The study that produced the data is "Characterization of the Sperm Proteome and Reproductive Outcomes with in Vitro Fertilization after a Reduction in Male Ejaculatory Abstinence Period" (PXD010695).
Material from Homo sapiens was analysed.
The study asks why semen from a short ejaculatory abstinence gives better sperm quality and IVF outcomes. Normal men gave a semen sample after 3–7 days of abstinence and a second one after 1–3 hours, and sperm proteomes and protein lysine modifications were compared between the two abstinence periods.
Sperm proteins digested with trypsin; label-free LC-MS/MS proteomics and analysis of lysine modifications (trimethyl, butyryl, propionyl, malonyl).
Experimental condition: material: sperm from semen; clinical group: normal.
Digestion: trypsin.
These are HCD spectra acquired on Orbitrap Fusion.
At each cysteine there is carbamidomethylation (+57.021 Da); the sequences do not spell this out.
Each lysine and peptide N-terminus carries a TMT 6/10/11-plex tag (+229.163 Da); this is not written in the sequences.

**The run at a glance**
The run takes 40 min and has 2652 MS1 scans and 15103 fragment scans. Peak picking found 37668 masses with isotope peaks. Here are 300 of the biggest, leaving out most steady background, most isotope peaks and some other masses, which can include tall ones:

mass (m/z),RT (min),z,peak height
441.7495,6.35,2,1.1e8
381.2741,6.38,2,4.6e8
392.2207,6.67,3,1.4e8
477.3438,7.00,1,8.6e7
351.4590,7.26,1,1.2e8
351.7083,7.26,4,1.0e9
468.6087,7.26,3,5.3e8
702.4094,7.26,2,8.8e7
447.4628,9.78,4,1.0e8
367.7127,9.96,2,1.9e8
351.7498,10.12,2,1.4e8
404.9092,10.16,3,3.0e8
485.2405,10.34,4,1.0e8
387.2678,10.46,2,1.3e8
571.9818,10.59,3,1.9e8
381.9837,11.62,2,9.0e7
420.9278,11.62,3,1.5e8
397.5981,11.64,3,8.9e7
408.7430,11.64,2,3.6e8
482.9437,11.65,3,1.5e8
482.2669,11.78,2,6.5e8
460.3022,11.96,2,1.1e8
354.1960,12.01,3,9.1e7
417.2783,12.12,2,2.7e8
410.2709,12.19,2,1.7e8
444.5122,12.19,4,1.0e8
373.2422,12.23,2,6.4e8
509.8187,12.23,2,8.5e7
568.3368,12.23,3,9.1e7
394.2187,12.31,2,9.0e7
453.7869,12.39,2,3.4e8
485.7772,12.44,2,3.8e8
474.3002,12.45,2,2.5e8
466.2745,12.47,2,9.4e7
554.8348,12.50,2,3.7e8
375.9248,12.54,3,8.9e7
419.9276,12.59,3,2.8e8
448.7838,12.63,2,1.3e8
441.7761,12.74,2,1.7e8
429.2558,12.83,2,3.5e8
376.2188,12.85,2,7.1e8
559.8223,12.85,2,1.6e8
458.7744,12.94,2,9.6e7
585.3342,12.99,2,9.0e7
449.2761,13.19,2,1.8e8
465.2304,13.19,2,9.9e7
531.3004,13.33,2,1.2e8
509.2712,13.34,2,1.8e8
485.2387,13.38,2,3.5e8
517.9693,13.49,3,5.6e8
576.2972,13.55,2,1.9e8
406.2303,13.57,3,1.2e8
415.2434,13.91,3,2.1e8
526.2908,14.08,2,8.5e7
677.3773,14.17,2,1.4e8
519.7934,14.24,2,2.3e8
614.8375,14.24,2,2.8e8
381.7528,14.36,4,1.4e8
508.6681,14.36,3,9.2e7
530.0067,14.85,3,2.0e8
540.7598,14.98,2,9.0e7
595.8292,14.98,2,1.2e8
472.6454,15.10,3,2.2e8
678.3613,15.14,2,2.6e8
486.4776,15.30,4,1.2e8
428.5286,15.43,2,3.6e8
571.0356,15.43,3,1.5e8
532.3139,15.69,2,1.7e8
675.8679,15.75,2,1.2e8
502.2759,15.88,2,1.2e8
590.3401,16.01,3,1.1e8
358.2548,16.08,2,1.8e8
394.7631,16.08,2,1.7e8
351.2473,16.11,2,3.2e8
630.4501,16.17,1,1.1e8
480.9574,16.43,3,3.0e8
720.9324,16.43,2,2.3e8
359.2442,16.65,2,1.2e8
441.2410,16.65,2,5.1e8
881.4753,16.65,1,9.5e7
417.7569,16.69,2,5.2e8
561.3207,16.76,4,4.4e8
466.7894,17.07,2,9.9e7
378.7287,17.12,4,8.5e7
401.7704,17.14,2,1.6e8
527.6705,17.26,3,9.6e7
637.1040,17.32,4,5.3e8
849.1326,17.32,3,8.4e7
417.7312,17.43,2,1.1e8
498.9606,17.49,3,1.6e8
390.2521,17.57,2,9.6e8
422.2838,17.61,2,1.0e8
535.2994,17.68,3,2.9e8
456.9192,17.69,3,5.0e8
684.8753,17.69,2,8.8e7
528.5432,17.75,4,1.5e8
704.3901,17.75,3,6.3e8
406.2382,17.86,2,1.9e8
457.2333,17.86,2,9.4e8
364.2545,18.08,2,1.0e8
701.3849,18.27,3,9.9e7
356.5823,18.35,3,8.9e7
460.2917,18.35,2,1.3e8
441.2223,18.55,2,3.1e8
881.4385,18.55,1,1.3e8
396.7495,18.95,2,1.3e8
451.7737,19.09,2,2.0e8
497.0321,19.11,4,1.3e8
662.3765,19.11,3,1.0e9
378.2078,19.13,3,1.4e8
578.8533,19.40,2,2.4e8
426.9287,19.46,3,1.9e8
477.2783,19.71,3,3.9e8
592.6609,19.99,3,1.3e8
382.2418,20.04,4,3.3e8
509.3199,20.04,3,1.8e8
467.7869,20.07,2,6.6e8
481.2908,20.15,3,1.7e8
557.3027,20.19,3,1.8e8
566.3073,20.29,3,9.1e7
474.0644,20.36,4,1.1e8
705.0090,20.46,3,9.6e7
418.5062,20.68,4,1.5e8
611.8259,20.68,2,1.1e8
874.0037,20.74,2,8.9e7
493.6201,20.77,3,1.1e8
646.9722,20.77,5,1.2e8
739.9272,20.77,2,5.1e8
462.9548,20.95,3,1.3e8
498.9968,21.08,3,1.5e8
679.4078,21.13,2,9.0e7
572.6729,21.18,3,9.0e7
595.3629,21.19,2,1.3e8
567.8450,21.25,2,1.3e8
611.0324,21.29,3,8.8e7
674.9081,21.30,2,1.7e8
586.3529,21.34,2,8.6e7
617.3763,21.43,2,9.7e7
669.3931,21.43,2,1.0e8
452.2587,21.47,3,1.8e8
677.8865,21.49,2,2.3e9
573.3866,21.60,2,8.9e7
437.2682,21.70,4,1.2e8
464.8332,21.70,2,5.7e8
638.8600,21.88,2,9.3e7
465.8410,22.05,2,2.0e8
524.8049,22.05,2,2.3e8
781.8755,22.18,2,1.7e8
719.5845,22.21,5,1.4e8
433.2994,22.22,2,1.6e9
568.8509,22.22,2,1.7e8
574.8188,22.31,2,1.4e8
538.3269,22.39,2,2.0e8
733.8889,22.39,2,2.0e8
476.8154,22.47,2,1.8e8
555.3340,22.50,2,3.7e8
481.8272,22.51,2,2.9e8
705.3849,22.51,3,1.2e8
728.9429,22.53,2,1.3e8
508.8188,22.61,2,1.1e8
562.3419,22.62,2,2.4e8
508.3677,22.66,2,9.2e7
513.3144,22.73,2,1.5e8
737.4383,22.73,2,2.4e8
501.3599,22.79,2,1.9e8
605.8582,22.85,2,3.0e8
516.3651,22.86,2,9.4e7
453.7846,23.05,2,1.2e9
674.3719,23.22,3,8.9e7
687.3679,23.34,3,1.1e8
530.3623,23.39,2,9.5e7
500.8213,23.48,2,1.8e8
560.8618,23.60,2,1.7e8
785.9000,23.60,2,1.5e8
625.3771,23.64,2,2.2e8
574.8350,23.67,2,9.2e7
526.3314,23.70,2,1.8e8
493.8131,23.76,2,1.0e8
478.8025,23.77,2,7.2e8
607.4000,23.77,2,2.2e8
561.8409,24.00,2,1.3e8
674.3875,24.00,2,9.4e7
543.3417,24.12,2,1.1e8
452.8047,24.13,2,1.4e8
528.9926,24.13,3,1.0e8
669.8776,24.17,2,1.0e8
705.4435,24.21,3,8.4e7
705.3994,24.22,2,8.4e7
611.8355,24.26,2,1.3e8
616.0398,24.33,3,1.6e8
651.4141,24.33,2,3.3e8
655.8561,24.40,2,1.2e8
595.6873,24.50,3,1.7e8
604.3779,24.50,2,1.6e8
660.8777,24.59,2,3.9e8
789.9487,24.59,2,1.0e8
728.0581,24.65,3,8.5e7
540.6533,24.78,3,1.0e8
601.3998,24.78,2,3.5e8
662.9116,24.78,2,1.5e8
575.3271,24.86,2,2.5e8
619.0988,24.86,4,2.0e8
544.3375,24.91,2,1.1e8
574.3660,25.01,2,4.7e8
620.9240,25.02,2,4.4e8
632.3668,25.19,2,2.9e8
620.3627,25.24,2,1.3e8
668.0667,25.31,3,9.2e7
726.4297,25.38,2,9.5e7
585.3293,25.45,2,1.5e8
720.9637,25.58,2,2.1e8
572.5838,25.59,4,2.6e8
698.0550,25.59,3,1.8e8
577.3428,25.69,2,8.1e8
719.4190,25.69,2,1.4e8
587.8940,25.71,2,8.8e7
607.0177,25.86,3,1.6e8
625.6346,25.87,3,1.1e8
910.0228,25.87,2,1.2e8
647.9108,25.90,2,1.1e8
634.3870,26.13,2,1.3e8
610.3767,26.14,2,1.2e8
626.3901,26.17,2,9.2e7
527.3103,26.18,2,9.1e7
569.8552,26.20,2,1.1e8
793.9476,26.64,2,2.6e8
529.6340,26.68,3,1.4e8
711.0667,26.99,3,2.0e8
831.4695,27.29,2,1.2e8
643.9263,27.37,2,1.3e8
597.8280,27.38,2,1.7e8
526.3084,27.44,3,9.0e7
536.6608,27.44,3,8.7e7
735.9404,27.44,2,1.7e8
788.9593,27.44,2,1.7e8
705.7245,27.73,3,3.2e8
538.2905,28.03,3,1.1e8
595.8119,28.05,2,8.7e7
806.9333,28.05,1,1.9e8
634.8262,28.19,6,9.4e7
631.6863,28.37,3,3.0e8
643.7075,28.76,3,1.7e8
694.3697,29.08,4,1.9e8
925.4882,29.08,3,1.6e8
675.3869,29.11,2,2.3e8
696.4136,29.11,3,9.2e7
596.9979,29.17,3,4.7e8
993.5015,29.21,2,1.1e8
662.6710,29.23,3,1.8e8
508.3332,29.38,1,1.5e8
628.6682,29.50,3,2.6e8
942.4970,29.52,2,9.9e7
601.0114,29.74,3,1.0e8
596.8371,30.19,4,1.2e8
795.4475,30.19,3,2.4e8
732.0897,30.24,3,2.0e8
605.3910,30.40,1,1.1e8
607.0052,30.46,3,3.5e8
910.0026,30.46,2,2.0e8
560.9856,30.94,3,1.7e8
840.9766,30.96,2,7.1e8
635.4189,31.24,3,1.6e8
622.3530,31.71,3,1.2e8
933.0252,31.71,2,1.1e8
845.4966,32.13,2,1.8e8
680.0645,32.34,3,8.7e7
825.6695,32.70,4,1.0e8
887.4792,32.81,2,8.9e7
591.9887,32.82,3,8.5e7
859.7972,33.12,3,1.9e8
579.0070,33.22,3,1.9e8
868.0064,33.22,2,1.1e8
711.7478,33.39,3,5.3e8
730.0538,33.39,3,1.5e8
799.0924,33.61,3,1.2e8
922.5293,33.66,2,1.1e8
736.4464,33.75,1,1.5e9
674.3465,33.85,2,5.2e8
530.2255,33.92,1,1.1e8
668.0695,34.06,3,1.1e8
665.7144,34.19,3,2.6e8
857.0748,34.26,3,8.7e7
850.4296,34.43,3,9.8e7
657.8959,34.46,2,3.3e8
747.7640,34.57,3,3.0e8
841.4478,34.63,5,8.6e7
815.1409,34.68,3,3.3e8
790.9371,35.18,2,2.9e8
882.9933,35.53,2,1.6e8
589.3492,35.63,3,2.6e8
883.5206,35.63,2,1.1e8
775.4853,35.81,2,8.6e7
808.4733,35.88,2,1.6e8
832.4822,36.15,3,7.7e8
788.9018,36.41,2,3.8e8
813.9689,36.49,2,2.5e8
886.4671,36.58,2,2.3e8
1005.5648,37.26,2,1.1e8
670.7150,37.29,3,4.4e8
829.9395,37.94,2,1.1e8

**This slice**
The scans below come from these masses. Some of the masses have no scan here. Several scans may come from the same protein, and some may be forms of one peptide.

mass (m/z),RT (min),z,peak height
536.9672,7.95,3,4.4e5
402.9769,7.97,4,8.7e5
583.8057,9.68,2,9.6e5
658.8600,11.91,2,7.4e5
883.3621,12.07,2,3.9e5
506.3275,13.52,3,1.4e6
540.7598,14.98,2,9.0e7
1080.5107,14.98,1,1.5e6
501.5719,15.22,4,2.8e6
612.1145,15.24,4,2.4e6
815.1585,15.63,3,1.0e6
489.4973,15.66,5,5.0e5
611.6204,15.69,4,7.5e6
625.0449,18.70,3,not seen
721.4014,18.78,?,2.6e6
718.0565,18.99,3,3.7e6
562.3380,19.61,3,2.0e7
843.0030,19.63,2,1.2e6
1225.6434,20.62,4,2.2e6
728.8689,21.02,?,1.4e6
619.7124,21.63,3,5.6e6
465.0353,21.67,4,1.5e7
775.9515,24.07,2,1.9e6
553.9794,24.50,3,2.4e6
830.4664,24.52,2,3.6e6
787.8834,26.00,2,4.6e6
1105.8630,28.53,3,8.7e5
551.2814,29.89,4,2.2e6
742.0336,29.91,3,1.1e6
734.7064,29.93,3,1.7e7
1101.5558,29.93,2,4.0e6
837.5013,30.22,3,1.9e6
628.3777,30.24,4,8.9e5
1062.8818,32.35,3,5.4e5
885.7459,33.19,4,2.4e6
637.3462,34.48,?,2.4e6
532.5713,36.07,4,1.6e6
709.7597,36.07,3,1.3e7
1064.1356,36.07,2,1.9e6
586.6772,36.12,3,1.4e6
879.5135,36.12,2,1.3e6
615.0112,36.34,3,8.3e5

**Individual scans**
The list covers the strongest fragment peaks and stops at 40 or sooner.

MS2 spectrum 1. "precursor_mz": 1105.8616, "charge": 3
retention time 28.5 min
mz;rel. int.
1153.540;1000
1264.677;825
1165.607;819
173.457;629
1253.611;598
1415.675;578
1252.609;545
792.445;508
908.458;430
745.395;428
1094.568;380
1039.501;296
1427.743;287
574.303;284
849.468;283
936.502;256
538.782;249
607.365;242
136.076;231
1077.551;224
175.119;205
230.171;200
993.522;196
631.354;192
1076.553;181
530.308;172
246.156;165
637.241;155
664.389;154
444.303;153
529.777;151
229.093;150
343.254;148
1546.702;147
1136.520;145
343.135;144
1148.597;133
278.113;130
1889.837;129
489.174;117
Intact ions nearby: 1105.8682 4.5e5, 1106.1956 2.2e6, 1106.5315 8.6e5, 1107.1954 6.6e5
Match: ITYGQGSGTAVYNNNMYVNMYNTGNIAR 99%
Peak assignments:
* 136.076 = Imm-Y
* 175.119 = y1+
* 229.093 = internal NN
* 230.171 = whole tag
* 246.156 = y2+
* 278.113 = internal YN
* 343.135 = internal NNN
* 343.254 = b1+
* 444.303 = b2+
* 530.308 = y5+
* 607.365 = b3+
* 631.354 = y6+
* 664.389 = b4+
* 745.395 = y7+
* 792.445 = b5+
* 849.468 = b6+
* 908.458 = y8+
* 936.502 = b7+
* 993.522 = b8+
* 1039.501 = y9+
* 1076.553 = b9-H2O+
* 1077.551 = b9-NH3+
* 1094.568 = b9+
* 1136.520 = y10-NH3+
* 1153.540 = y10+
* 1165.607 = b10+
* 1252.609 = y11+
* 1253.611 = y11+ 13C
* 1264.677 = b11+
* 1415.675 = y12+
* 1427.743 = b12+
* 1546.702 = y13+

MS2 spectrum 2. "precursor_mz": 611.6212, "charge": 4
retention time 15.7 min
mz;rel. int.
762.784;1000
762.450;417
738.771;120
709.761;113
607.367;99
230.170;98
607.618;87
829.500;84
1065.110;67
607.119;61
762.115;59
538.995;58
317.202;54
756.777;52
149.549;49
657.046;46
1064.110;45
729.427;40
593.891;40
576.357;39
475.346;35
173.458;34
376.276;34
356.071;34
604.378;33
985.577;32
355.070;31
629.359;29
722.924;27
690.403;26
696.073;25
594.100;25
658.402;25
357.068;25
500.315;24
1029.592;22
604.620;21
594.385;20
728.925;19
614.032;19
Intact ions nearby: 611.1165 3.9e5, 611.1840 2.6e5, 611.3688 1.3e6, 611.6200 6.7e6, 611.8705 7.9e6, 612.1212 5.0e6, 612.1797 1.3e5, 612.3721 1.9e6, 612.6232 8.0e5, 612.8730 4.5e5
Match: SPVKEEEKPQEVK 99%
Peak assignments:
* 230.170 = whole tag
* 317.202 = b1+
* 376.276 = y1+
* 475.346 = y2+
* 500.315 = b5++
* 538.995 = b8+++
* 607.119 = parent-H2O++++
* 607.367 = parent-NH3++++
* 607.618 = parent-NH3++++ 13C
* 614.032 = b10+++
* 629.359 = b7++
* 657.046 = b11+++
* 658.402 = y7++
* 709.761 = y12+++
* 722.924 = y8++
* 829.500 = y5+

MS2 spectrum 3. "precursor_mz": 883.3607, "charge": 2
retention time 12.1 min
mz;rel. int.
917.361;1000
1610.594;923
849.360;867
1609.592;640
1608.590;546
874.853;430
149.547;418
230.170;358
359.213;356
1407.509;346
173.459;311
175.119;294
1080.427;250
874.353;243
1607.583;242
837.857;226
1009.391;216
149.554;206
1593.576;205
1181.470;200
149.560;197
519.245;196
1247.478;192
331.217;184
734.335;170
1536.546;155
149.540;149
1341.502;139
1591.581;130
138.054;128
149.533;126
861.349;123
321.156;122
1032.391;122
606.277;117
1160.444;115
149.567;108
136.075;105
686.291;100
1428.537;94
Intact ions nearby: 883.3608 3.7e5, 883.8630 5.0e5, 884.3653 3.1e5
Match: ECSQDCATCSYR 99%
Peak assignments:
* 136.075 = Imm-Y
* 175.119 = y1+
* 230.170 = whole tag
* 321.156 = y2-NH3+
* 331.217 = a1+
* 359.213 = b1+
* 519.245 = b2+
* 606.277 = b3+
* 686.291 = y5+
* 734.335 = b4+
* 849.360 = b5+
* 874.353 = parent-H2O++
* 874.853 = parent-NH3++
* 917.361 = y7+
* 1009.391 = b6+
* 1032.391 = y8+
* 1080.427 = b7+
* 1160.444 = y9+
* 1181.470 = b8+
* 1247.478 = y10+
* 1341.502 = b9+
* 1407.509 = y11+
* 1428.537 = b10+

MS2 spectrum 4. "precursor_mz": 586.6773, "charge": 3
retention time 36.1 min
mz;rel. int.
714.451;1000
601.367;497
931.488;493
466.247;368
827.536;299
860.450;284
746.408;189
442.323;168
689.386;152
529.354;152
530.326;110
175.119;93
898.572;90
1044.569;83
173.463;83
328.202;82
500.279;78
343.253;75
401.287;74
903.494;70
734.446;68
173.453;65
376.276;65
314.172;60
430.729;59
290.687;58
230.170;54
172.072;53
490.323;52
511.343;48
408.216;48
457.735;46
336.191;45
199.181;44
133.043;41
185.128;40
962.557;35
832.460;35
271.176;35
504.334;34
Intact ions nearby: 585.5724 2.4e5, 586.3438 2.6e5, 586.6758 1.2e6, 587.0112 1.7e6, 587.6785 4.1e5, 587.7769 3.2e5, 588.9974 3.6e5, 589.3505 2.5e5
Match: IVSCGNAIIAELLR 99%
Peak assignments:
* 133.043 = Imm-C(cam)
* 172.072 = internal GN
* 175.119 = y1+
* 185.128 = internal AI
* 230.170 = whole tag
* 271.176 = y2-NH3+
* 314.172 = internal IAE
* 343.253 = b1+
* 401.287 = y3+
* 442.323 = b2+
* 511.343 = b3-H2O+
* 529.354 = b3+
* 530.326 = y4+
* 601.367 = y5+
* 689.386 = b4+
* 714.451 = y6+
* 746.408 = b5+
* 827.536 = y7+
* 832.460 = a6+
* 860.450 = b6+
* 898.572 = y8+
* 903.494 = a7+
* 931.488 = b7+
* 1044.569 = b8+

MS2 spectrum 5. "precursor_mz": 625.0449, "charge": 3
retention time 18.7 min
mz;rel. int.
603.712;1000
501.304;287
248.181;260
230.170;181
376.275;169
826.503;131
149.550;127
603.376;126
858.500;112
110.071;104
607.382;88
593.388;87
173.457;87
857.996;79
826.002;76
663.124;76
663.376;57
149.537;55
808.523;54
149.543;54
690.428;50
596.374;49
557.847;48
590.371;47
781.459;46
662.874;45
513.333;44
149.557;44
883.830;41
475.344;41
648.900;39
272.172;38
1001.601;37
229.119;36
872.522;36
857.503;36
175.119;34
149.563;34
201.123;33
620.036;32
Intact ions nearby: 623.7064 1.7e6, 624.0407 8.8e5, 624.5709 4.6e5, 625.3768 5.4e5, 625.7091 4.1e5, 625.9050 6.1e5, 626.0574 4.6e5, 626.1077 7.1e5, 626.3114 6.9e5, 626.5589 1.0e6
Match: EGKLDIVM[Oxidation]HK 99%
Peak assignments:
* 110.071 = Imm-H
* 230.170 = whole tag
* 376.275 = y1+
* 501.304 = b5++
* 513.333 = y2+
* 557.847 = b6++
* 596.374 = y3-CH4SO+
* 603.712 = parent-CH4SO+++
* 607.382 = b7++
* 808.523 = y5-CH4SO+
* 872.522 = y5+
* 1001.601 = b5+

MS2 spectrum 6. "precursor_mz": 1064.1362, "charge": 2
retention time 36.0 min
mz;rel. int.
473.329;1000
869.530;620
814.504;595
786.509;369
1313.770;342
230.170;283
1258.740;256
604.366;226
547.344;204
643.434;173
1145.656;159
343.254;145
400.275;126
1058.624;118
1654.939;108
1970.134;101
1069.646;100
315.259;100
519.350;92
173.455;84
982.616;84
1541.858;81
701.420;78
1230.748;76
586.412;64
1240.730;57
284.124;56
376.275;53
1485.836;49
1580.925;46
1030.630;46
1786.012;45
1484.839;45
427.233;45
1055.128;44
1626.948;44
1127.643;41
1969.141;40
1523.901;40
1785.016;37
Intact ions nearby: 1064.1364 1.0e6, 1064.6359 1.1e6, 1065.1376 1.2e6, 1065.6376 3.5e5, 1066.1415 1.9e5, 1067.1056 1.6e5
Match: IGFGPIPFSLPEGLPK 99%
Peak assignments:
* 230.170 = whole tag
* 284.124 = internal PEG
* 315.259 = a1+
* 343.254 = b1+
* 376.275 = y1+
* 400.275 = b2+
* 473.329 = y2+
* 519.350 = a3+
* 547.344 = b3+
* 586.412 = y3+
* 604.366 = b4+
* 643.434 = y4+
* 701.420 = b5+
* 786.509 = a6+
* 814.504 = b6+
* 869.530 = y6+
* 982.616 = y7+
* 1030.630 = a8+
* 1055.128 = parent-H2O++
* 1058.624 = b8+
* 1069.646 = y8+
* 1127.643 = b9-H2O+
* 1145.656 = b9+
* 1230.748 = a10+
* 1240.730 = b10-H2O+
* 1258.740 = b10+
* 1313.770 = y10+
* 1484.839 = b12+
* 1485.836 = b12+ 13C
* 1523.901 = y12+
* 1541.858 = b13+
* 1580.925 = y13+
* 1626.948 = a14+
* 1654.939 = b14+
* 1785.016 = y15+
* 1786.012 = y15+ 13C

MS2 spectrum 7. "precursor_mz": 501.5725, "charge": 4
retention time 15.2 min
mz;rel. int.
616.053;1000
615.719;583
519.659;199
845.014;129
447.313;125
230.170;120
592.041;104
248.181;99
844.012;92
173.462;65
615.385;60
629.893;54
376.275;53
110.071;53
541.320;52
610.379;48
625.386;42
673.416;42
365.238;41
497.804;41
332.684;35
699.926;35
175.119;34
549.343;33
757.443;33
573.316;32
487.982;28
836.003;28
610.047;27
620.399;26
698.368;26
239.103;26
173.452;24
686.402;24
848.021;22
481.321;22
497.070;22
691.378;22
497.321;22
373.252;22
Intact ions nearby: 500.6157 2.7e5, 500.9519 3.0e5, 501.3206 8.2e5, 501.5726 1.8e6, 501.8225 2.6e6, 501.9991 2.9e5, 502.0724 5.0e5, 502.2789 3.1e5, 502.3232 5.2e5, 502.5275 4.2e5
Match: AKSPLKEDAK 90% or AKSPVKEEAK 10%
More than one sequence is compatible with the scan.
Peak assignments for the first candidate:
* 230.170 = whole tag
* 373.252 = b3++
* 376.275 = y1+
* 447.313 = y2+
* 481.321 = b7+++
* 497.070 = parent-H2O++++
* 497.321 = parent-NH3++++
* 519.659 = b8+++
* 629.893 = y7++
* 691.378 = y4+

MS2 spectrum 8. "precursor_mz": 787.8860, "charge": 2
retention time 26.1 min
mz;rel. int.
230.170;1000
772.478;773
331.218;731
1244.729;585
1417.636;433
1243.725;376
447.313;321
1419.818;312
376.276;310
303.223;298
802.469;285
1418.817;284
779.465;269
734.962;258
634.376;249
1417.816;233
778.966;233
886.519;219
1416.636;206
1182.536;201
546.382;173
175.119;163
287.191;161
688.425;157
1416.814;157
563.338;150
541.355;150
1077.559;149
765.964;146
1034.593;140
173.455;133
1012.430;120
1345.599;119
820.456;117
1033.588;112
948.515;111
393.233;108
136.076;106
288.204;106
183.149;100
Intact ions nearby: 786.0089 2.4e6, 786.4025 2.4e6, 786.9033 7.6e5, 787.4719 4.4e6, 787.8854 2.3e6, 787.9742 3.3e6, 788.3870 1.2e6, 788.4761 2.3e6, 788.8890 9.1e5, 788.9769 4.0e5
Match: YGLAWQEYCR 90%
Peak assignments:
* 136.076 = Imm-Y
* 175.119 = y1+
* 230.170 = whole tag
* 393.233 = b1+
* 563.338 = b3+
* 634.376 = b4+
* 820.456 = b5+
* 948.515 = b6+
* 1012.430 = y7+
* 1077.559 = b7+
* 1182.536 = y9+

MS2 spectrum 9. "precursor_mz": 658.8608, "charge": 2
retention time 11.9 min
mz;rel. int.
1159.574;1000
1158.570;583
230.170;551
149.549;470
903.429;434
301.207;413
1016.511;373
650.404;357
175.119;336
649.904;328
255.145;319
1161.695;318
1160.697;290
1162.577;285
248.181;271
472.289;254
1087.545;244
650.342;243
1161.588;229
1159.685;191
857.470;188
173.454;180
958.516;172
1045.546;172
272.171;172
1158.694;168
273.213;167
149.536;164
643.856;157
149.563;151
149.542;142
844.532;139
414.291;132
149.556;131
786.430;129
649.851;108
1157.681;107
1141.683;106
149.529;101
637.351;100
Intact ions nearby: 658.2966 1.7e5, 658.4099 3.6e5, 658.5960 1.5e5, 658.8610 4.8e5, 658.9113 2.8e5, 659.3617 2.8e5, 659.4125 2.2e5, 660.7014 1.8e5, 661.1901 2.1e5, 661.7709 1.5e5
Match: AIGNNSATSPR 99%
Peak assignments:
* 175.119 = y1+
* 230.170 = whole tag
* 255.145 = y2-NH3+
* 272.171 = y2+
* 273.213 = a1+
* 301.207 = b1+
* 414.291 = b2+
* 649.851 = parent-H2O++
* 650.342 = parent-NH3++
* 786.430 = b6+
* 857.470 = b7+
* 903.429 = y9+
* 958.516 = b8+
* 1016.511 = y10+
* 1045.546 = b9+

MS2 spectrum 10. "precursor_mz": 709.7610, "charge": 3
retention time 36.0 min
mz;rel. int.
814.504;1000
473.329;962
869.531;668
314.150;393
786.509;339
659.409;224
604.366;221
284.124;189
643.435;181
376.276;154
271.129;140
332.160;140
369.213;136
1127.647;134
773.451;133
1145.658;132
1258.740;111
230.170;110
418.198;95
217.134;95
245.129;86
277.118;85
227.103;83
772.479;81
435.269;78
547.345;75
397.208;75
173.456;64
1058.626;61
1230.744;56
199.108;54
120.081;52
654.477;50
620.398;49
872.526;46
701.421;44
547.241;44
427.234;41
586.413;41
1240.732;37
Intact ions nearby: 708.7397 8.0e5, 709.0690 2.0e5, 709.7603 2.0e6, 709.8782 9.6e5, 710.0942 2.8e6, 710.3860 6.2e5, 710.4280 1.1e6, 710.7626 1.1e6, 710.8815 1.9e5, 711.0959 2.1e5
The same neutral mass as scan 6, in a different charge state and at about the same time. Shared peaks include scan 6's b8+, b9+, b10+, y1+, y2+, y3+, y4+ and y6+.
Match: IGFGPIPFSLPEGLPK 99%
Peak assignments:
* 120.081 = Imm-F
* 199.108 = internal PE-CO
* 217.134 = internal PF-CO
* 227.103 = internal PE
* 230.170 = whole tag
* 245.129 = internal PF
* 284.124 = internal PEG
* 314.150 = internal PFS-H2O
* 332.160 = internal PFS
* 376.276 = y1+
* 397.208 = internal LPEG
* 435.269 = y6++
* 473.329 = y2+
* 547.345 = b3+
* 586.413 = y3+
* 604.366 = b4+
* 643.435 = y4+
* 701.421 = b5+
* 772.479 = y5+
* 786.509 = a6+
* 814.504 = b6+
* 869.531 = y6+
* 1058.626 = b8+
* 1127.647 = b9-H2O+
* 1145.658 = b9+
* 1230.744 = a10+
* 1240.732 = b10-H2O+
* 1258.740 = b10+

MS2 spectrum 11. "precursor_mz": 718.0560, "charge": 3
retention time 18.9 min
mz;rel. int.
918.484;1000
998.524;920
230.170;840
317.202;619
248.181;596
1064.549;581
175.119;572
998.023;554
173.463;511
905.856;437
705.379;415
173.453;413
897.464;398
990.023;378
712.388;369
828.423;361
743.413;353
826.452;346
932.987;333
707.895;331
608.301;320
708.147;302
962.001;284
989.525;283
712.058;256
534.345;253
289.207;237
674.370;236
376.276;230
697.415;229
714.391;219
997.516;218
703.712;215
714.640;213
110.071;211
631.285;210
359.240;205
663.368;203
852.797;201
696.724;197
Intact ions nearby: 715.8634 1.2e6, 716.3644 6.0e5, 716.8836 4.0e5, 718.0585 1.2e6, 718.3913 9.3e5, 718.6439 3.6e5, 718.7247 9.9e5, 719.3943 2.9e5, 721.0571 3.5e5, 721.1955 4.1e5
Match: SPISETQVPRPENEALR 90%
Peak assignments:
* 175.119 = y1+
* 230.170 = whole tag
* 289.207 = a1+
* 317.202 = b1+
* 359.240 = y3+
* 705.379 = y12++
* 712.058 = parent-H2O+++
* 712.388 = parent-NH3+++
* 743.413 = b5+
* 826.452 = b6-H2O+
* 828.423 = y7+
* 897.464 = b14++
* 918.484 = y16++
* 932.987 = b15++
* 989.525 = b16++
* 990.023 = b16++ 13C
* 1064.549 = y9-NH3+

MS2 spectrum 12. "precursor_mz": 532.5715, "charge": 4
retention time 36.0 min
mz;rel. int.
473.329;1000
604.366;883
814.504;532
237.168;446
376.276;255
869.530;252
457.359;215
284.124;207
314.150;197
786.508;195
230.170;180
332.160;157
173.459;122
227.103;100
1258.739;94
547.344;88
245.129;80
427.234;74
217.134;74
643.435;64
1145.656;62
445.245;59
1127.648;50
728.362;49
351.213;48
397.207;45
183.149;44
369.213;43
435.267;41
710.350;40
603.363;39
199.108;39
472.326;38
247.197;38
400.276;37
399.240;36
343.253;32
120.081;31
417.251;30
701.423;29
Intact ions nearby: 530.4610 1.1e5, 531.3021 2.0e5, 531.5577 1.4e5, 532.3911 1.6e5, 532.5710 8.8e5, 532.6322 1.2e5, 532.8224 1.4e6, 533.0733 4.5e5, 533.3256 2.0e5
The same neutral mass as scan 6, at another charge and at about the same time. Recurring here: scan 6's b5+, b6+, b9+, b10+, y1+, y2+, y4+ and y6+.
Match: IGFGPIPFSLPEGLPK 99%
Peak assignments:
* 120.081 = Imm-F
* 199.108 = internal PE-CO
* 217.134 = internal PF-CO
* 227.103 = internal PE
* 230.170 = whole tag
* 237.168 = y2++
* 245.129 = internal PF
* 284.124 = internal PEG
* 314.150 = internal PFS-H2O
* 332.160 = internal PFS
* 343.253 = b1+
* 376.276 = y1+
* 397.207 = internal LPEG
* 400.276 = b2+
* 435.267 = y6++
* 445.245 = internal IPFS
* 473.329 = y2+
* 547.344 = b3+
* 604.366 = b4+
* 643.435 = y4+
* 701.423 = b5+
* 786.508 = a6+
* 814.504 = b6+
* 869.530 = y6+
* 1127.648 = b9-H2O+
* 1145.656 = b9+
* 1258.739 = b10+

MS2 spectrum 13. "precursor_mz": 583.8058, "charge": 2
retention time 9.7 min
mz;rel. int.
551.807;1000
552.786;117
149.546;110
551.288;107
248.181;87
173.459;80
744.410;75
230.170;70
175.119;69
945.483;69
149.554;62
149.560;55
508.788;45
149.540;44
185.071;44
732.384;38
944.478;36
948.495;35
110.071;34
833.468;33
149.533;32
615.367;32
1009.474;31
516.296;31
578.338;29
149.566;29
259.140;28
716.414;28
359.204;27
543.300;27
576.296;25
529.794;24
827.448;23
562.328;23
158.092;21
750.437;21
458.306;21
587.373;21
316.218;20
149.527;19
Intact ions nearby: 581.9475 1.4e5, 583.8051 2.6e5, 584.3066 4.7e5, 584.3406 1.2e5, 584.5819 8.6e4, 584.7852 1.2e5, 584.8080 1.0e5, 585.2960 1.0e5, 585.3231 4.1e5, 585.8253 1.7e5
Match: NATVEM[Oxidation]TR 90%
Peak assignments:
* 158.092 = y1-NH3+
* 175.119 = y1+
* 230.170 = whole tag
* 259.140 = y2-NH3+
* 316.218 = a1+
* 359.204 = y3-CH4SO+
* 516.296 = b3+
* 551.807 = parent-CH4SO++
* 587.373 = a4+
* 615.367 = b4+
* 716.414 = a5+
* 744.410 = b5+
* 827.448 = b6-CH4SO+

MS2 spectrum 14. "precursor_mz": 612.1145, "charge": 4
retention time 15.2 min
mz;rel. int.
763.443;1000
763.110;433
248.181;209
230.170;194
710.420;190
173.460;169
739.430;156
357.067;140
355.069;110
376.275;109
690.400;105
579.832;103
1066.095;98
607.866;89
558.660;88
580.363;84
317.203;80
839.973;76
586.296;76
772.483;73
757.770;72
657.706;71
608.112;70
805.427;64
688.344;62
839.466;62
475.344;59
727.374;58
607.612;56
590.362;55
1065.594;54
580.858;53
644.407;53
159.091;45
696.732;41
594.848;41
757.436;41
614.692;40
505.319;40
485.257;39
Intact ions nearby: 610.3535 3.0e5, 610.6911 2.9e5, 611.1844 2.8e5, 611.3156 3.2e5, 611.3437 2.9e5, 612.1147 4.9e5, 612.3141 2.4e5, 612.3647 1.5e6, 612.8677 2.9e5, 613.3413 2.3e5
Match: SPEKEEAKSPAEVK 90%
Peak assignments:
* 230.170 = whole tag
* 317.203 = b1+
* 376.275 = y1+
* 475.344 = y2+
* 558.660 = b9+++
* 607.612 = parent-H2O++++
* 607.866 = parent-H2O++++ 13C
* 608.112 = parent-H2O++++ 13C2
* 614.692 = b11+++
* 644.407 = y8++
* 657.706 = b12+++
* 710.420 = y13+++
* 772.483 = y5+

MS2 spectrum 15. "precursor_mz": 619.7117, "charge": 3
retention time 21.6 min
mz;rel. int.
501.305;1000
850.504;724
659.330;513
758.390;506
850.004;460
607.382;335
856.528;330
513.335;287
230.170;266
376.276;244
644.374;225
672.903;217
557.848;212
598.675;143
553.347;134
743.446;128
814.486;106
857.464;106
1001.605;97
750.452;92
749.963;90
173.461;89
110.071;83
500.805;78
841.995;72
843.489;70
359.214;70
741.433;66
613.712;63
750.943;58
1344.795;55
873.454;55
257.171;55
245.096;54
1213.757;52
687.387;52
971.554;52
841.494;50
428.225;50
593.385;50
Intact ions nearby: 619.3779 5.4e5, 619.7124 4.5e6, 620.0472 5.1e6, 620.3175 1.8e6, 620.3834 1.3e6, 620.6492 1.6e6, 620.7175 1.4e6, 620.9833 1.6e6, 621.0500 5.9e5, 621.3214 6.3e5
Compared with scan 5, this peptide measures about 16.00 Da lighter. Shared peaks include scan 5's b5+, b5++, b6++, b7++, y1+ and y2+. Shifted by that mass: scan 5's y5+ to 856.528.
Match: EGKLDIVMHK 99%
Peak assignments:
* 110.071 = Imm-H
* 230.170 = whole tag
* 257.171 = y2++
* 359.214 = b1+
* 376.276 = y1+
* 501.305 = b5++
* 513.335 = y2+
* 557.848 = b6++
* 607.382 = b7++
* 613.712 = parent-H2O+++
* 644.374 = y3+
* 672.903 = b8++
* 741.433 = b9++
* 743.446 = y4+
* 749.963 = y9++
* 856.528 = y5+
* 971.554 = y6+
* 1001.605 = b5+
* 1213.757 = b7+
* 1344.795 = b8+

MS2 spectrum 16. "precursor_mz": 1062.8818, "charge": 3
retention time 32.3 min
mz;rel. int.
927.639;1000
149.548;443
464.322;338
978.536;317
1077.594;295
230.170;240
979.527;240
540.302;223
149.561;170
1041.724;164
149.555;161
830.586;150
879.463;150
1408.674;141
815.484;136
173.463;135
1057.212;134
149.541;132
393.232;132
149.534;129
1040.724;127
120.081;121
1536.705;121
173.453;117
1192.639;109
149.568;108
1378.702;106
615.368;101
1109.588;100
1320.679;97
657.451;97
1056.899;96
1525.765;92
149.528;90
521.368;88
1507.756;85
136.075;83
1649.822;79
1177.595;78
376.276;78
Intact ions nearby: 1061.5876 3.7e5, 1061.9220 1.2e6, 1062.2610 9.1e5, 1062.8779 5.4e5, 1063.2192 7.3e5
Match: TLGNVTYMSQVLIQCAGSEEKNER via the M+1 peak 85%
Peak assignments:
* 136.075 = Imm-Y
* 230.170 = whole tag
* 615.368 = b4+
* 815.484 = b6+
* 978.536 = b7+
* 1109.588 = b8+
* 1177.595 = y8+
* 1408.674 = y10+
* 1536.705 = y11+
* 1649.822 = y12+

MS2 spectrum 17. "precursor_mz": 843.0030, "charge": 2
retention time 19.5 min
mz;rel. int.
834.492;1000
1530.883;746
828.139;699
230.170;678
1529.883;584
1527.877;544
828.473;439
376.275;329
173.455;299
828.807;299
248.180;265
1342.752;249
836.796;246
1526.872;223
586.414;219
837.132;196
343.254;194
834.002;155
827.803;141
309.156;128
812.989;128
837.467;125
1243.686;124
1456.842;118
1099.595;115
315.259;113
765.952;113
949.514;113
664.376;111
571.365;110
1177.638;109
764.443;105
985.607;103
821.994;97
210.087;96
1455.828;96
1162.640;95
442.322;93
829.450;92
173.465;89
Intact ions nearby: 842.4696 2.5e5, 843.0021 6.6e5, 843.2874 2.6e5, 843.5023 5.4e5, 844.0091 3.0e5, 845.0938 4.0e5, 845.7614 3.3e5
Match: IVEEERNPLK 99%
Peak assignments:
* 230.170 = whole tag
* 315.259 = a1+
* 343.254 = b1+
* 376.275 = y1+
* 442.322 = b2+
* 571.365 = b3+
* 586.414 = y3+
* 829.450 = b5+
* 834.002 = parent-H2O++
* 834.492 = parent-NH3++
* 985.607 = y6+
* 1099.595 = b7+
* 1243.686 = y8+
* 1342.752 = y9+

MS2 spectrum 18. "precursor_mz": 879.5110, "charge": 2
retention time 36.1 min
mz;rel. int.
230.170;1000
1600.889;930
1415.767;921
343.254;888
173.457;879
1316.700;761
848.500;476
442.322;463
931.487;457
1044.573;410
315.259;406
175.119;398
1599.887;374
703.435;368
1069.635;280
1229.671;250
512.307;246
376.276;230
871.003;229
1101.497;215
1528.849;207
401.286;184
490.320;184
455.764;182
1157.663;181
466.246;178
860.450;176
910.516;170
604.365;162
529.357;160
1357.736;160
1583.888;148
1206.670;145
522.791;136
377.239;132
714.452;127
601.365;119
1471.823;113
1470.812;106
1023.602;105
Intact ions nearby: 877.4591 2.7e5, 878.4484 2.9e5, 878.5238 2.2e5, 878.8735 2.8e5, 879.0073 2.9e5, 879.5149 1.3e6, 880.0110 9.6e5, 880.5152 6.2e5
The same neutral mass as scan 4, at another charge and at about the same time. Recurring here: that scan's b3+, b6+, b7+, b8+, y1+, y3+, y5+ and y6+.
Match: IVSCGNAIIAELLR 99%
Peak assignments:
* 175.119 = y1+
* 230.170 = whole tag
* 315.259 = a1+
* 343.254 = b1+
* 401.286 = y3+
* 442.322 = b2+
* 529.357 = b3+
* 601.365 = y5+
* 714.452 = y6+
* 860.450 = b6+
* 871.003 = parent-NH3++
* 931.487 = b7+
* 1044.573 = b8+
* 1069.635 = y10+
* 1157.663 = b9+
* 1229.671 = y11+
* 1316.700 = y12+
* 1357.736 = b11+
* 1415.767 = y13+
* 1470.812 = b12+
* 1471.823 = b12+ 13C
* 1583.888 = b13+

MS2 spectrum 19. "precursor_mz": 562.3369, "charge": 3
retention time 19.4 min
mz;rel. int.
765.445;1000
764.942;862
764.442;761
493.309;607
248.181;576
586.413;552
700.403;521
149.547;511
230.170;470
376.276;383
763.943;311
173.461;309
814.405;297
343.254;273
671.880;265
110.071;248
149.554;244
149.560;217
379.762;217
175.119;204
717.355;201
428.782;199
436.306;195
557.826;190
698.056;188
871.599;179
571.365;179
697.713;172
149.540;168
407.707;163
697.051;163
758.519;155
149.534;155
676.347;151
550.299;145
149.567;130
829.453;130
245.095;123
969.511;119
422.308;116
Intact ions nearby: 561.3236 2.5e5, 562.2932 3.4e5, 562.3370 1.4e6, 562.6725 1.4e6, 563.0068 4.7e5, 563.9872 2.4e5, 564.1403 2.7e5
The same neutral mass as scan 17, in a different charge state and at about the same time. The peaks in common include that scan's b1+, b3+, b5+, y1+ and y3+.
Match: IVEEERNPLK 99%
Peak assignments:
* 230.170 = whole tag
* 343.254 = b1+
* 376.276 = y1+
* 428.782 = y5++
* 493.309 = y6++
* 550.299 = b7++
* 557.826 = y7++
* 571.365 = b3+
* 586.413 = y3+
* 671.880 = y9++
* 700.403 = b4+
* 829.453 = b5+

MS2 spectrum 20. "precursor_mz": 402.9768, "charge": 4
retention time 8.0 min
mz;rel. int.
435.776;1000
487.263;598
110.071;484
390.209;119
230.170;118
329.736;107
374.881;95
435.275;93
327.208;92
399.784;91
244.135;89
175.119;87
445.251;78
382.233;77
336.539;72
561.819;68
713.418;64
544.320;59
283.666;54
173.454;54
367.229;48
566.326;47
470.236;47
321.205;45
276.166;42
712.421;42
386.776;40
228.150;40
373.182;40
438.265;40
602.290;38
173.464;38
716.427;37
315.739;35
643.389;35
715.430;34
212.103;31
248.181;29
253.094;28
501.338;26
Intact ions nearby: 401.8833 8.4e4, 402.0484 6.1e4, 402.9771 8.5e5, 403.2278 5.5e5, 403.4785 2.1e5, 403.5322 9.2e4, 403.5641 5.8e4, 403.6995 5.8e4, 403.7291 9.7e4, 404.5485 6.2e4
Match: AKPDHDPNTR 99%
Peak assignments:
* 110.071 = Imm-H
* 175.119 = y1+
* 212.103 = internal PN
* 230.170 = whole tag
* 244.135 = y4++
* 253.094 = internal DH
* 276.166 = y2+
* 329.736 = b2++
* 336.539 = b5+++
* 373.182 = y3-NH3+
* 374.881 = b6+++
* 390.209 = y3+
* 435.776 = b4++
* 445.251 = b8+++
* 470.236 = y4-NH3+
* 487.263 = y4+
* 561.819 = b6++
* 602.290 = y5+

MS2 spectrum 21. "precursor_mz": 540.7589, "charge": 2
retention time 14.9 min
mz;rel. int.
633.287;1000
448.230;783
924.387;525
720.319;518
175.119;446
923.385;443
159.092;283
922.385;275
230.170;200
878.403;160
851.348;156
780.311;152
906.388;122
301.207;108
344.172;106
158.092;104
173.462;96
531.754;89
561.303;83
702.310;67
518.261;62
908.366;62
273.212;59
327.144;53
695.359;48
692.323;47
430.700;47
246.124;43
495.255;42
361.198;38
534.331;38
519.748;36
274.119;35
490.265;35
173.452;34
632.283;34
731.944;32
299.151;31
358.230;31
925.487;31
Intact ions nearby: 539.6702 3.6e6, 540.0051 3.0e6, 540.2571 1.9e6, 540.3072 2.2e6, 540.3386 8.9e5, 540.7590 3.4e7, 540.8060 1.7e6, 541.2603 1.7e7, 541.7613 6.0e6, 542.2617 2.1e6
Match: AGCDSWR 99%
Peak assignments:
* 158.092 = y1-NH3+
* 159.092 = Imm-W
* 175.119 = y1+
* 230.170 = whole tag
* 246.124 = internal SW-CO
* 273.212 = a1+
* 274.119 = internal SW
* 301.207 = b1+
* 344.172 = y2-NH3+
* 358.230 = b2+
* 361.198 = y2+
* 448.230 = y3+
* 490.265 = a3+
* 518.261 = b3+
* 531.754 = parent-H2O++
* 633.287 = b4+
* 692.323 = a5+
* 702.310 = b5-H2O+
* 720.319 = b5+
* 780.311 = y6+

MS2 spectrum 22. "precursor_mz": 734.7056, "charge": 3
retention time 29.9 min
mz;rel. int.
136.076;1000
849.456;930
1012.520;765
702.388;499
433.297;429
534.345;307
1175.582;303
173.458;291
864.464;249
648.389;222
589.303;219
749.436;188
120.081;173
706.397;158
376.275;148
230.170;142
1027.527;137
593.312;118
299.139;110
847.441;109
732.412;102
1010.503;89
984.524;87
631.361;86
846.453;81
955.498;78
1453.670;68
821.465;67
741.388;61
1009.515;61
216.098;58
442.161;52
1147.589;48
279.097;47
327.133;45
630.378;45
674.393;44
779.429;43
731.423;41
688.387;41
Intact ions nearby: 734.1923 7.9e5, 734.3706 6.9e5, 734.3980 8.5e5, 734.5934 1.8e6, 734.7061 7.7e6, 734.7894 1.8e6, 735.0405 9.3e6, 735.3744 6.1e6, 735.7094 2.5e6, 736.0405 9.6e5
Match: TEEIFYYYDTNTGK 99%
Peak assignments:
* 120.081 = Imm-F
* 136.076 = Imm-Y
* 216.098 = internal TN
* 230.170 = whole tag
* 279.097 = internal YD
* 299.139 = internal YY-CO
* 327.133 = internal YY
* 376.275 = y1+
* 433.297 = y2+
* 442.161 = internal YYD
* 534.345 = y3+
* 589.303 = b3+
* 630.378 = y4-H2O+
* 631.361 = y4-NH3+
* 648.389 = y4+
* 674.393 = a4+
* 702.388 = b4+
* 731.423 = y5-H2O+
* 732.412 = y5-NH3+
* 749.436 = y5+
* 821.465 = a5+
* 846.453 = y6-H2O+
* 847.441 = y6-NH3+
* 849.456 = b5+
* 864.464 = y6+
* 984.524 = a6+
* 1009.515 = y7-H2O+
* 1010.503 = y7-NH3+
* 1012.520 = b6+
* 1027.527 = y7+
* 1147.589 = a7+
* 1175.582 = b7+
* 1453.670 = b9+

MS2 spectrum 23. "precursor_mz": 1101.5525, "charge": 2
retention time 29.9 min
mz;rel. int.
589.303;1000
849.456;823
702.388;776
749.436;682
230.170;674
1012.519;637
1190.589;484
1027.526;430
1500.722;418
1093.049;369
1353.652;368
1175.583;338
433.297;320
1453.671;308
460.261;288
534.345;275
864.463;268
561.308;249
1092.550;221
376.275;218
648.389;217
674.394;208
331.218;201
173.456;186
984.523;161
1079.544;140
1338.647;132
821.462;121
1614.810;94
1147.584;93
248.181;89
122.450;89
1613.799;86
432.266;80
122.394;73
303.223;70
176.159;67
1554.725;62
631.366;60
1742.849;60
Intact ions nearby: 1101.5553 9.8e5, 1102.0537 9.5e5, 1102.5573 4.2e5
The same neutral mass as scan 22, in a different charge state and at about the same time. The peaks in common include scan 22's b9+, y1+, y2+, y3+, y4+, y5+, y6+ and y7+.
Match: TEEIFYYYDTNTGK 99%
Peak assignments:
* 230.170 = whole tag
* 303.223 = a1+
* 331.218 = b1+
* 376.275 = y1+
* 432.266 = a2+
* 433.297 = y2+
* 460.261 = b2+
* 534.345 = y3+
* 561.308 = a3+
* 589.303 = b3+
* 631.366 = y4-NH3+
* 648.389 = y4+
* 674.394 = a4+
* 702.388 = b4+
* 749.436 = y5+
* 821.462 = a5+
* 849.456 = b5+
* 864.463 = y6+
* 984.523 = a6+
* 1012.519 = b6+
* 1027.526 = y7+
* 1092.550 = parent-H2O++
* 1093.049 = parent-NH3++
* 1147.584 = a7+
* 1175.583 = b7+
* 1190.589 = y8+
* 1338.647 = b8+
* 1353.652 = y9+
* 1453.671 = b9+
* 1500.722 = y10+
* 1554.725 = b10+
* 1613.799 = y11+
* 1614.810 = y11+ 13C
* 1742.849 = y12+

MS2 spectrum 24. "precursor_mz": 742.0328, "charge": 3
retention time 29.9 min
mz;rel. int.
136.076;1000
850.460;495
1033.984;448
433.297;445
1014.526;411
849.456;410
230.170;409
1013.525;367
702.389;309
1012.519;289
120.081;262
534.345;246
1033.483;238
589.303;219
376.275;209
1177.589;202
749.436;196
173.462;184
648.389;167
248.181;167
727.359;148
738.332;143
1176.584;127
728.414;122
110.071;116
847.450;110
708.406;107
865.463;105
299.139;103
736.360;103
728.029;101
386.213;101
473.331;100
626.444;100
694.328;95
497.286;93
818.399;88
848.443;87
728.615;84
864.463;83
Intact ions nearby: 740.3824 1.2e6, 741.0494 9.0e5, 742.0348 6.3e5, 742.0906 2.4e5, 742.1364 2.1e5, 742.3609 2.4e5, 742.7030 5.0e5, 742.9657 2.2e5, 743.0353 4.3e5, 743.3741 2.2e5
Against scan 22, this peptide measures about 21.98 Da heavier. Shared peaks include scan 22's b4+, b5+, b6+, y1+, y2+, y3+, y4+ and y5+.
Match: TEEIFYYYDTNTGK with a sodium ion in place of a proton (+21.982 Da) (unlocalised) 90%
Peak assignments:
* 120.081 = Imm-F
* 136.076 = Imm-Y
* 230.170 = whole tag
* 376.275 = y1+
* 433.297 = y2+
* 534.345 = y3+
* 589.303 = b3+
* 648.389 = y4+
* 702.389 = b4+
* 736.360 = parent-NH3+++
* 749.436 = y5+
* 818.399 = y11++
* 849.456 = b5+
* 1012.519 = b6+
* 1013.525 = b6+ 13C
* 1014.526 = b6+ 13C2

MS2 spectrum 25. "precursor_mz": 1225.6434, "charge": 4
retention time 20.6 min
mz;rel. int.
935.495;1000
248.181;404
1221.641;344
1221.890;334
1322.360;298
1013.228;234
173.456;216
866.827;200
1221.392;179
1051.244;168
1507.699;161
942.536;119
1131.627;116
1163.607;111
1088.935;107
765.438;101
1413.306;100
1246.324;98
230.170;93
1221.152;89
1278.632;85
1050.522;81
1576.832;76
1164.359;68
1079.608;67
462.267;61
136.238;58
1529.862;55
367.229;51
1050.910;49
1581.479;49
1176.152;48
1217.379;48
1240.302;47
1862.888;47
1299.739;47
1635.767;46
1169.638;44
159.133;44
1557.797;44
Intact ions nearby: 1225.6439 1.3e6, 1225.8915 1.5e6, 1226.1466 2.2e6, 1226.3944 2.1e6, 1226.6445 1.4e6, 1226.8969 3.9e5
Match: unknown

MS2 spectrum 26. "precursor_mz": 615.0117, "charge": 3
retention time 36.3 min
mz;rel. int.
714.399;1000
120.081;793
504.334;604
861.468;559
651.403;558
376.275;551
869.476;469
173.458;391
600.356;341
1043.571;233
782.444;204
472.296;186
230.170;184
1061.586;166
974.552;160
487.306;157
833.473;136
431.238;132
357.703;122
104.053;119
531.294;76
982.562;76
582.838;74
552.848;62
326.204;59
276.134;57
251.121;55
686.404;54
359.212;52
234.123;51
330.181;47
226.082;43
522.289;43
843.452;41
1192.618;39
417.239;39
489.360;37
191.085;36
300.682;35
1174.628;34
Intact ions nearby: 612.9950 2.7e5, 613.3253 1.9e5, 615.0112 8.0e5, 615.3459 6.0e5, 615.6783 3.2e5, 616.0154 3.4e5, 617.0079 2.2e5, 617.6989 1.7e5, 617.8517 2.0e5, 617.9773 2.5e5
Match: ELQNFLSMFQK 99%
Peak assignments:
* 104.053 = Imm-M
* 120.081 = Imm-F
* 230.170 = whole tag
* 276.134 = internal FQ
* 326.204 = y3++
* 359.212 = b1+
* 376.275 = y1+
* 472.296 = b2+
* 487.306 = y2-NH3+
* 504.334 = y2+
* 600.356 = b3+
* 651.403 = y3+
* 686.404 = a4+
* 714.399 = b4+
* 782.444 = y4+
* 833.473 = a5+
* 843.452 = b5-H2O+
* 861.468 = b5+
* 869.476 = y5+
* 974.552 = b6+
* 982.562 = y6+
* 1043.571 = b7-H2O+
* 1061.586 = b7+
* 1192.618 = b8+

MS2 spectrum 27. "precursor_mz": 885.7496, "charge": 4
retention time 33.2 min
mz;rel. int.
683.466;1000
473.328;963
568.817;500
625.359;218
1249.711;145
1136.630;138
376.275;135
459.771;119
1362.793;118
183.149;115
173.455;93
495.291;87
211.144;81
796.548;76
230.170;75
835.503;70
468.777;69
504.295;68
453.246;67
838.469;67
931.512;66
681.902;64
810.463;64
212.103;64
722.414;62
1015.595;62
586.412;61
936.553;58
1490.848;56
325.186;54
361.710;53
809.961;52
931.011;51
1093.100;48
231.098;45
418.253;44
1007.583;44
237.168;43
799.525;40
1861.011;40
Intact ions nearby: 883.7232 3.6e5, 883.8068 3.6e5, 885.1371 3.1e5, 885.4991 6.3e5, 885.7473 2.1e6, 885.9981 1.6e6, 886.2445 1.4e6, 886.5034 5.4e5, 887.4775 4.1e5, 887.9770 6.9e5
Match: unassigned
Seems to contain ions of: HGLANLTAELLQQGANPNLQTEEALPLPK (4+, m/z 885.50): y1+ 376.275, y2+ 473.328, y3+ 586.412, y4+ 683.466, b5+ 722.414, y5+ 796.548, b6+ 835.503, b7+ 936.553, b8+ 1007.583, b9+ 1136.630, b10+ 1249.711, b11+ 1362.793, b12+ 1490.848, b16+ 1861.011

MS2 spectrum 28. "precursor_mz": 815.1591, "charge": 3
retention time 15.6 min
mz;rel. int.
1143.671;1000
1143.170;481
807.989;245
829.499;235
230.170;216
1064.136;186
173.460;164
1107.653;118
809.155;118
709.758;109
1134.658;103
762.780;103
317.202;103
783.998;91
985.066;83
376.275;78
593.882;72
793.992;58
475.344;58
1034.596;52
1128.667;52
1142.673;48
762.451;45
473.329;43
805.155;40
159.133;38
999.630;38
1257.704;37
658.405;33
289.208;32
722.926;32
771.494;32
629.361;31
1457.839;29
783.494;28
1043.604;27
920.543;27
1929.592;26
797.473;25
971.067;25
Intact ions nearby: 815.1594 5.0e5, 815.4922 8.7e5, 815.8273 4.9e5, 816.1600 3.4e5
The same neutral mass as scan 2, in a different charge state and at about the same time. Shared peaks include scan 2's b1+, b7++, y1+, y2+, y5+, y7++, y8++ and y12+++.
Match: SPVKEEEKPQEVK 99%
Peak assignments:
* 230.170 = whole tag
* 289.208 = a1+
* 317.202 = b1+
* 376.275 = y1+
* 475.344 = y2+
* 593.882 = y6++
* 629.361 = b7++
* 658.405 = y7++
* 709.758 = y12+++
* 722.926 = y8++
* 807.989 = b8++
* 809.155 = parent-H2O+++
* 829.499 = y5+
* 920.543 = b10++
* 985.066 = b11++
* 999.630 = b5+
* 1034.596 = b12++
* 1064.136 = y12++
* 1128.667 = b6+
* 1257.704 = b7+

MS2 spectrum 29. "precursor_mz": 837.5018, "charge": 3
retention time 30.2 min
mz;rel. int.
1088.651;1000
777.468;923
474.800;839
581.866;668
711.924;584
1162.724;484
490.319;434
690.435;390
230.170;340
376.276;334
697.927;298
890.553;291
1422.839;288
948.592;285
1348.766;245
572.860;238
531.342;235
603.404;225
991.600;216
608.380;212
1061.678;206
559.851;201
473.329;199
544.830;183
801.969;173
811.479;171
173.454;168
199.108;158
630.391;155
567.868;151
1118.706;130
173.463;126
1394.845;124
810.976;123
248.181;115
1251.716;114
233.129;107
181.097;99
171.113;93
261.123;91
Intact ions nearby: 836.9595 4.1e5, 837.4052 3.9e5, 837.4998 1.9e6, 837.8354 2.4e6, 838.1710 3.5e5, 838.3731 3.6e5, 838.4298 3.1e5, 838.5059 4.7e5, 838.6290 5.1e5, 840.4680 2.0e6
Match: FKVDLTPYPTISSINK 99%
Peak assignments:
* 171.113 = internal TP-CO
* 181.097 = internal TP-H2O
* 199.108 = internal TP
* 230.170 = whole tag
* 233.129 = internal PY-CO
* 261.123 = internal PY
* 376.276 = y1+
* 474.800 = b4++
* 490.319 = y2+
* 531.342 = b5++
* 544.830 = y8++
* 572.860 = b6-H2O++
* 581.866 = b6++
* 603.404 = y3+
* 630.391 = b7++
* 690.435 = y4+
* 711.924 = b8++
* 777.468 = y5+
* 801.969 = b10-H2O++
* 810.976 = b10++
* 811.479 = b10++ 13C
* 890.553 = y6+
* 948.592 = b4+
* 991.600 = y7+
* 1061.678 = b5+
* 1088.651 = y8+
* 1162.724 = b6+
* 1251.716 = y9+
* 1348.766 = y10+
* 1394.845 = a8+
* 1422.839 = b8+

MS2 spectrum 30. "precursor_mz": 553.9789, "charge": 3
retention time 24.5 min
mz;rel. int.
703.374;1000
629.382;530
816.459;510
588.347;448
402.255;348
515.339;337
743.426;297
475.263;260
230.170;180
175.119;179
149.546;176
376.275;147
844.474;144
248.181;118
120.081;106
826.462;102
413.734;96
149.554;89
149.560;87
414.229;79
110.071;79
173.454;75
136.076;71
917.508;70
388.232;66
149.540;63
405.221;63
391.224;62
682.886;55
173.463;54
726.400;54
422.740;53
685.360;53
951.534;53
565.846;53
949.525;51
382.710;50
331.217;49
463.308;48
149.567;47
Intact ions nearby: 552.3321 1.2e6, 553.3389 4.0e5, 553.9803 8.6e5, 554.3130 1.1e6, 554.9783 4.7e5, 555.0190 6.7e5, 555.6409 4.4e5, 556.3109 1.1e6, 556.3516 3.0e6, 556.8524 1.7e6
Match: TALNNTLDLSNVR 99%
Peak assignments:
* 175.119 = y1+
* 230.170 = whole tag
* 331.217 = b1+
* 388.232 = y3+
* 402.255 = b2+
* 475.263 = y4+
* 515.339 = b3+
* 588.347 = y5+
* 629.382 = b4+
* 685.360 = y6-H2O+
* 703.374 = y6+
* 726.400 = b5-NH3+
* 743.426 = b5+
* 816.459 = y7+
* 826.462 = b6-H2O+
* 844.474 = b6+
* 917.508 = y8+

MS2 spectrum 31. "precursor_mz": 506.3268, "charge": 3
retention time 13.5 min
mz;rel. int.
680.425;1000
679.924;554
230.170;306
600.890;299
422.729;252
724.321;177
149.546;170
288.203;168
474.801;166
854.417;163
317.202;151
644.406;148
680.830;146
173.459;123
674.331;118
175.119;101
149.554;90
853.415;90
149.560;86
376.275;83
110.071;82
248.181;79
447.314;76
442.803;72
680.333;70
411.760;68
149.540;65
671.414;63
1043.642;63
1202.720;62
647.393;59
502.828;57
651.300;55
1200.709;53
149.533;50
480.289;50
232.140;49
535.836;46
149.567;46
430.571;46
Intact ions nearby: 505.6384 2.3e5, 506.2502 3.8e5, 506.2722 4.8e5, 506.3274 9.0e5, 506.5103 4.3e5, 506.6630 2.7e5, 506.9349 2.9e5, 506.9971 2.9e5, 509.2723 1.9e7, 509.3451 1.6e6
Match: SPVKAEAK 90%
Peak assignments:
* 230.170 = whole tag
* 317.202 = b1+
* 376.275 = y1+
* 447.314 = y2+
* 502.828 = y5++
* 535.836 = b6++
* 600.890 = y7++
* 647.393 = y4+

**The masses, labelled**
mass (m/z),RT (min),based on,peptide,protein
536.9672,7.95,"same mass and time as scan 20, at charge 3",AKPDHDPNTR,XRN1
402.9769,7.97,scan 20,AKPDHDPNTR,XRN1
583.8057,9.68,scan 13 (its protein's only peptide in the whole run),NATVEM[Oxidation]TR,SMAD2 (rests on one peptide)
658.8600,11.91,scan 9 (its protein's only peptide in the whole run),AIGNNSATSPR,TAB2 (rests on one peptide)
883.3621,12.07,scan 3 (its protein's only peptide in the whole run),ECSQDCATCSYR,PENK (rests on one peptide)
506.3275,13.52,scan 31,SPVKAEAK,NEFH
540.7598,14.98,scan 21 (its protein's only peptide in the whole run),AGCDSWR,DNAJB8 (rests on one peptide)
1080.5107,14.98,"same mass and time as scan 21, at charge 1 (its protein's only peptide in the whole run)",AGCDSWR,DNAJB8 (rests on one peptide)
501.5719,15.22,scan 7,AKSPLKEDAK,NEFH
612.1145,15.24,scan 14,SPEKEEAKSPAEVK,NEFH
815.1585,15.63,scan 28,SPVKEEEKPQEVK,NEFH
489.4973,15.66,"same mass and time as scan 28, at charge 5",SPVKEEEKPQEVK,NEFH
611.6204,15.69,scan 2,SPVKEEEKPQEVK,NEFH
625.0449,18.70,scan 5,EGKLDIVM[Oxidation]HK,OLFM4
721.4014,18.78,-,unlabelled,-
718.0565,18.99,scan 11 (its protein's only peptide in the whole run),SPISETQVPRPENEALR,MYCBPAP (rests on one peptide)
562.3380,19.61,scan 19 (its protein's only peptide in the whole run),IVEEERNPLK,AKAP14 (rests on one peptide)
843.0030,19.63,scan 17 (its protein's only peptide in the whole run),IVEEERNPLK,AKAP14 (rests on one peptide)
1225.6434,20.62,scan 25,unlabelled,-
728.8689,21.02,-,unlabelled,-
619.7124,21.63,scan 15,EGKLDIVMHK,OLFM4
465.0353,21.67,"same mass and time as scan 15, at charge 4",EGKLDIVMHK,OLFM4
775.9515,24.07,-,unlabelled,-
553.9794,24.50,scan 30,TALNNTLDLSNVR,WASHC5
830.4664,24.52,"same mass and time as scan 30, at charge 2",TALNNTLDLSNVR,WASHC5
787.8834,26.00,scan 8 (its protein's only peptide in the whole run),YGLAWQEYCR,TM7SF2 (rests on one peptide)
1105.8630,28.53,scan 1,ITYGQGSGTAVYNNNMYVNMYNTGNIAR,OLFM4
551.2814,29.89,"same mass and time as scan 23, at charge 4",TEEIFYYYDTNTGK,OLFM4
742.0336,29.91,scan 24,TEEIFYYYDTNTGK with a sodium ion in place of a proton (+21.982 Da); the site is not settled,OLFM4
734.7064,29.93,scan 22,TEEIFYYYDTNTGK,OLFM4
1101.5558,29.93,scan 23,TEEIFYYYDTNTGK,OLFM4
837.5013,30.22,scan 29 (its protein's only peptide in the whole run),FKVDLTPYPTISSINK,GSTZ1 (rests on one peptide)
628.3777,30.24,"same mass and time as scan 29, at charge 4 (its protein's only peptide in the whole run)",FKVDLTPYPTISSINK,GSTZ1 (rests on one peptide)
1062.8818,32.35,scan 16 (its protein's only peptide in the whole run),TLGNVTYMSQVLIQCAGSEEKNER via the M+1 peak,ARHGEF7 (rests on one peptide)
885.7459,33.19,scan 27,unlabelled,-
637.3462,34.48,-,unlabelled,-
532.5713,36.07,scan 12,IGFGPIPFSLPEGLPK,NEFH
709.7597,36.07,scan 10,IGFGPIPFSLPEGLPK,NEFH
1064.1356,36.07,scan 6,IGFGPIPFSLPEGLPK,NEFH
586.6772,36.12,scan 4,IVSCGNAIIAELLR,WASHC5
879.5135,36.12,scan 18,IVSCGNAIIAELLR,WASHC5
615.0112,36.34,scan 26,ELQNFLSMFQK,WASHC5

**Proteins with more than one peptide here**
- Scans 1, 5, 15, 22, 23 and 24: 3 peptides of Olfactomedin-4 (OLFM4, Q6UX06). These scans cover residues 323-350 and 450-473 of its 510 residues.
- Scans 2, 6, 7, 10, 12, 14, 28 and 31: 5 peptides of Neurofilament heavy polypeptide (NEFH, P12036). These scans cover residues 413-428, 532-545, 668-675, 799-808 and 822-834 of its 1020 residues.
- Scans 4, 18, 26 and 30: 3 peptides of WASH complex subunit 5 (WASHC5, Q12768). These scans cover residues 18-31, 312-324 and 887-897 of its 1159 residues.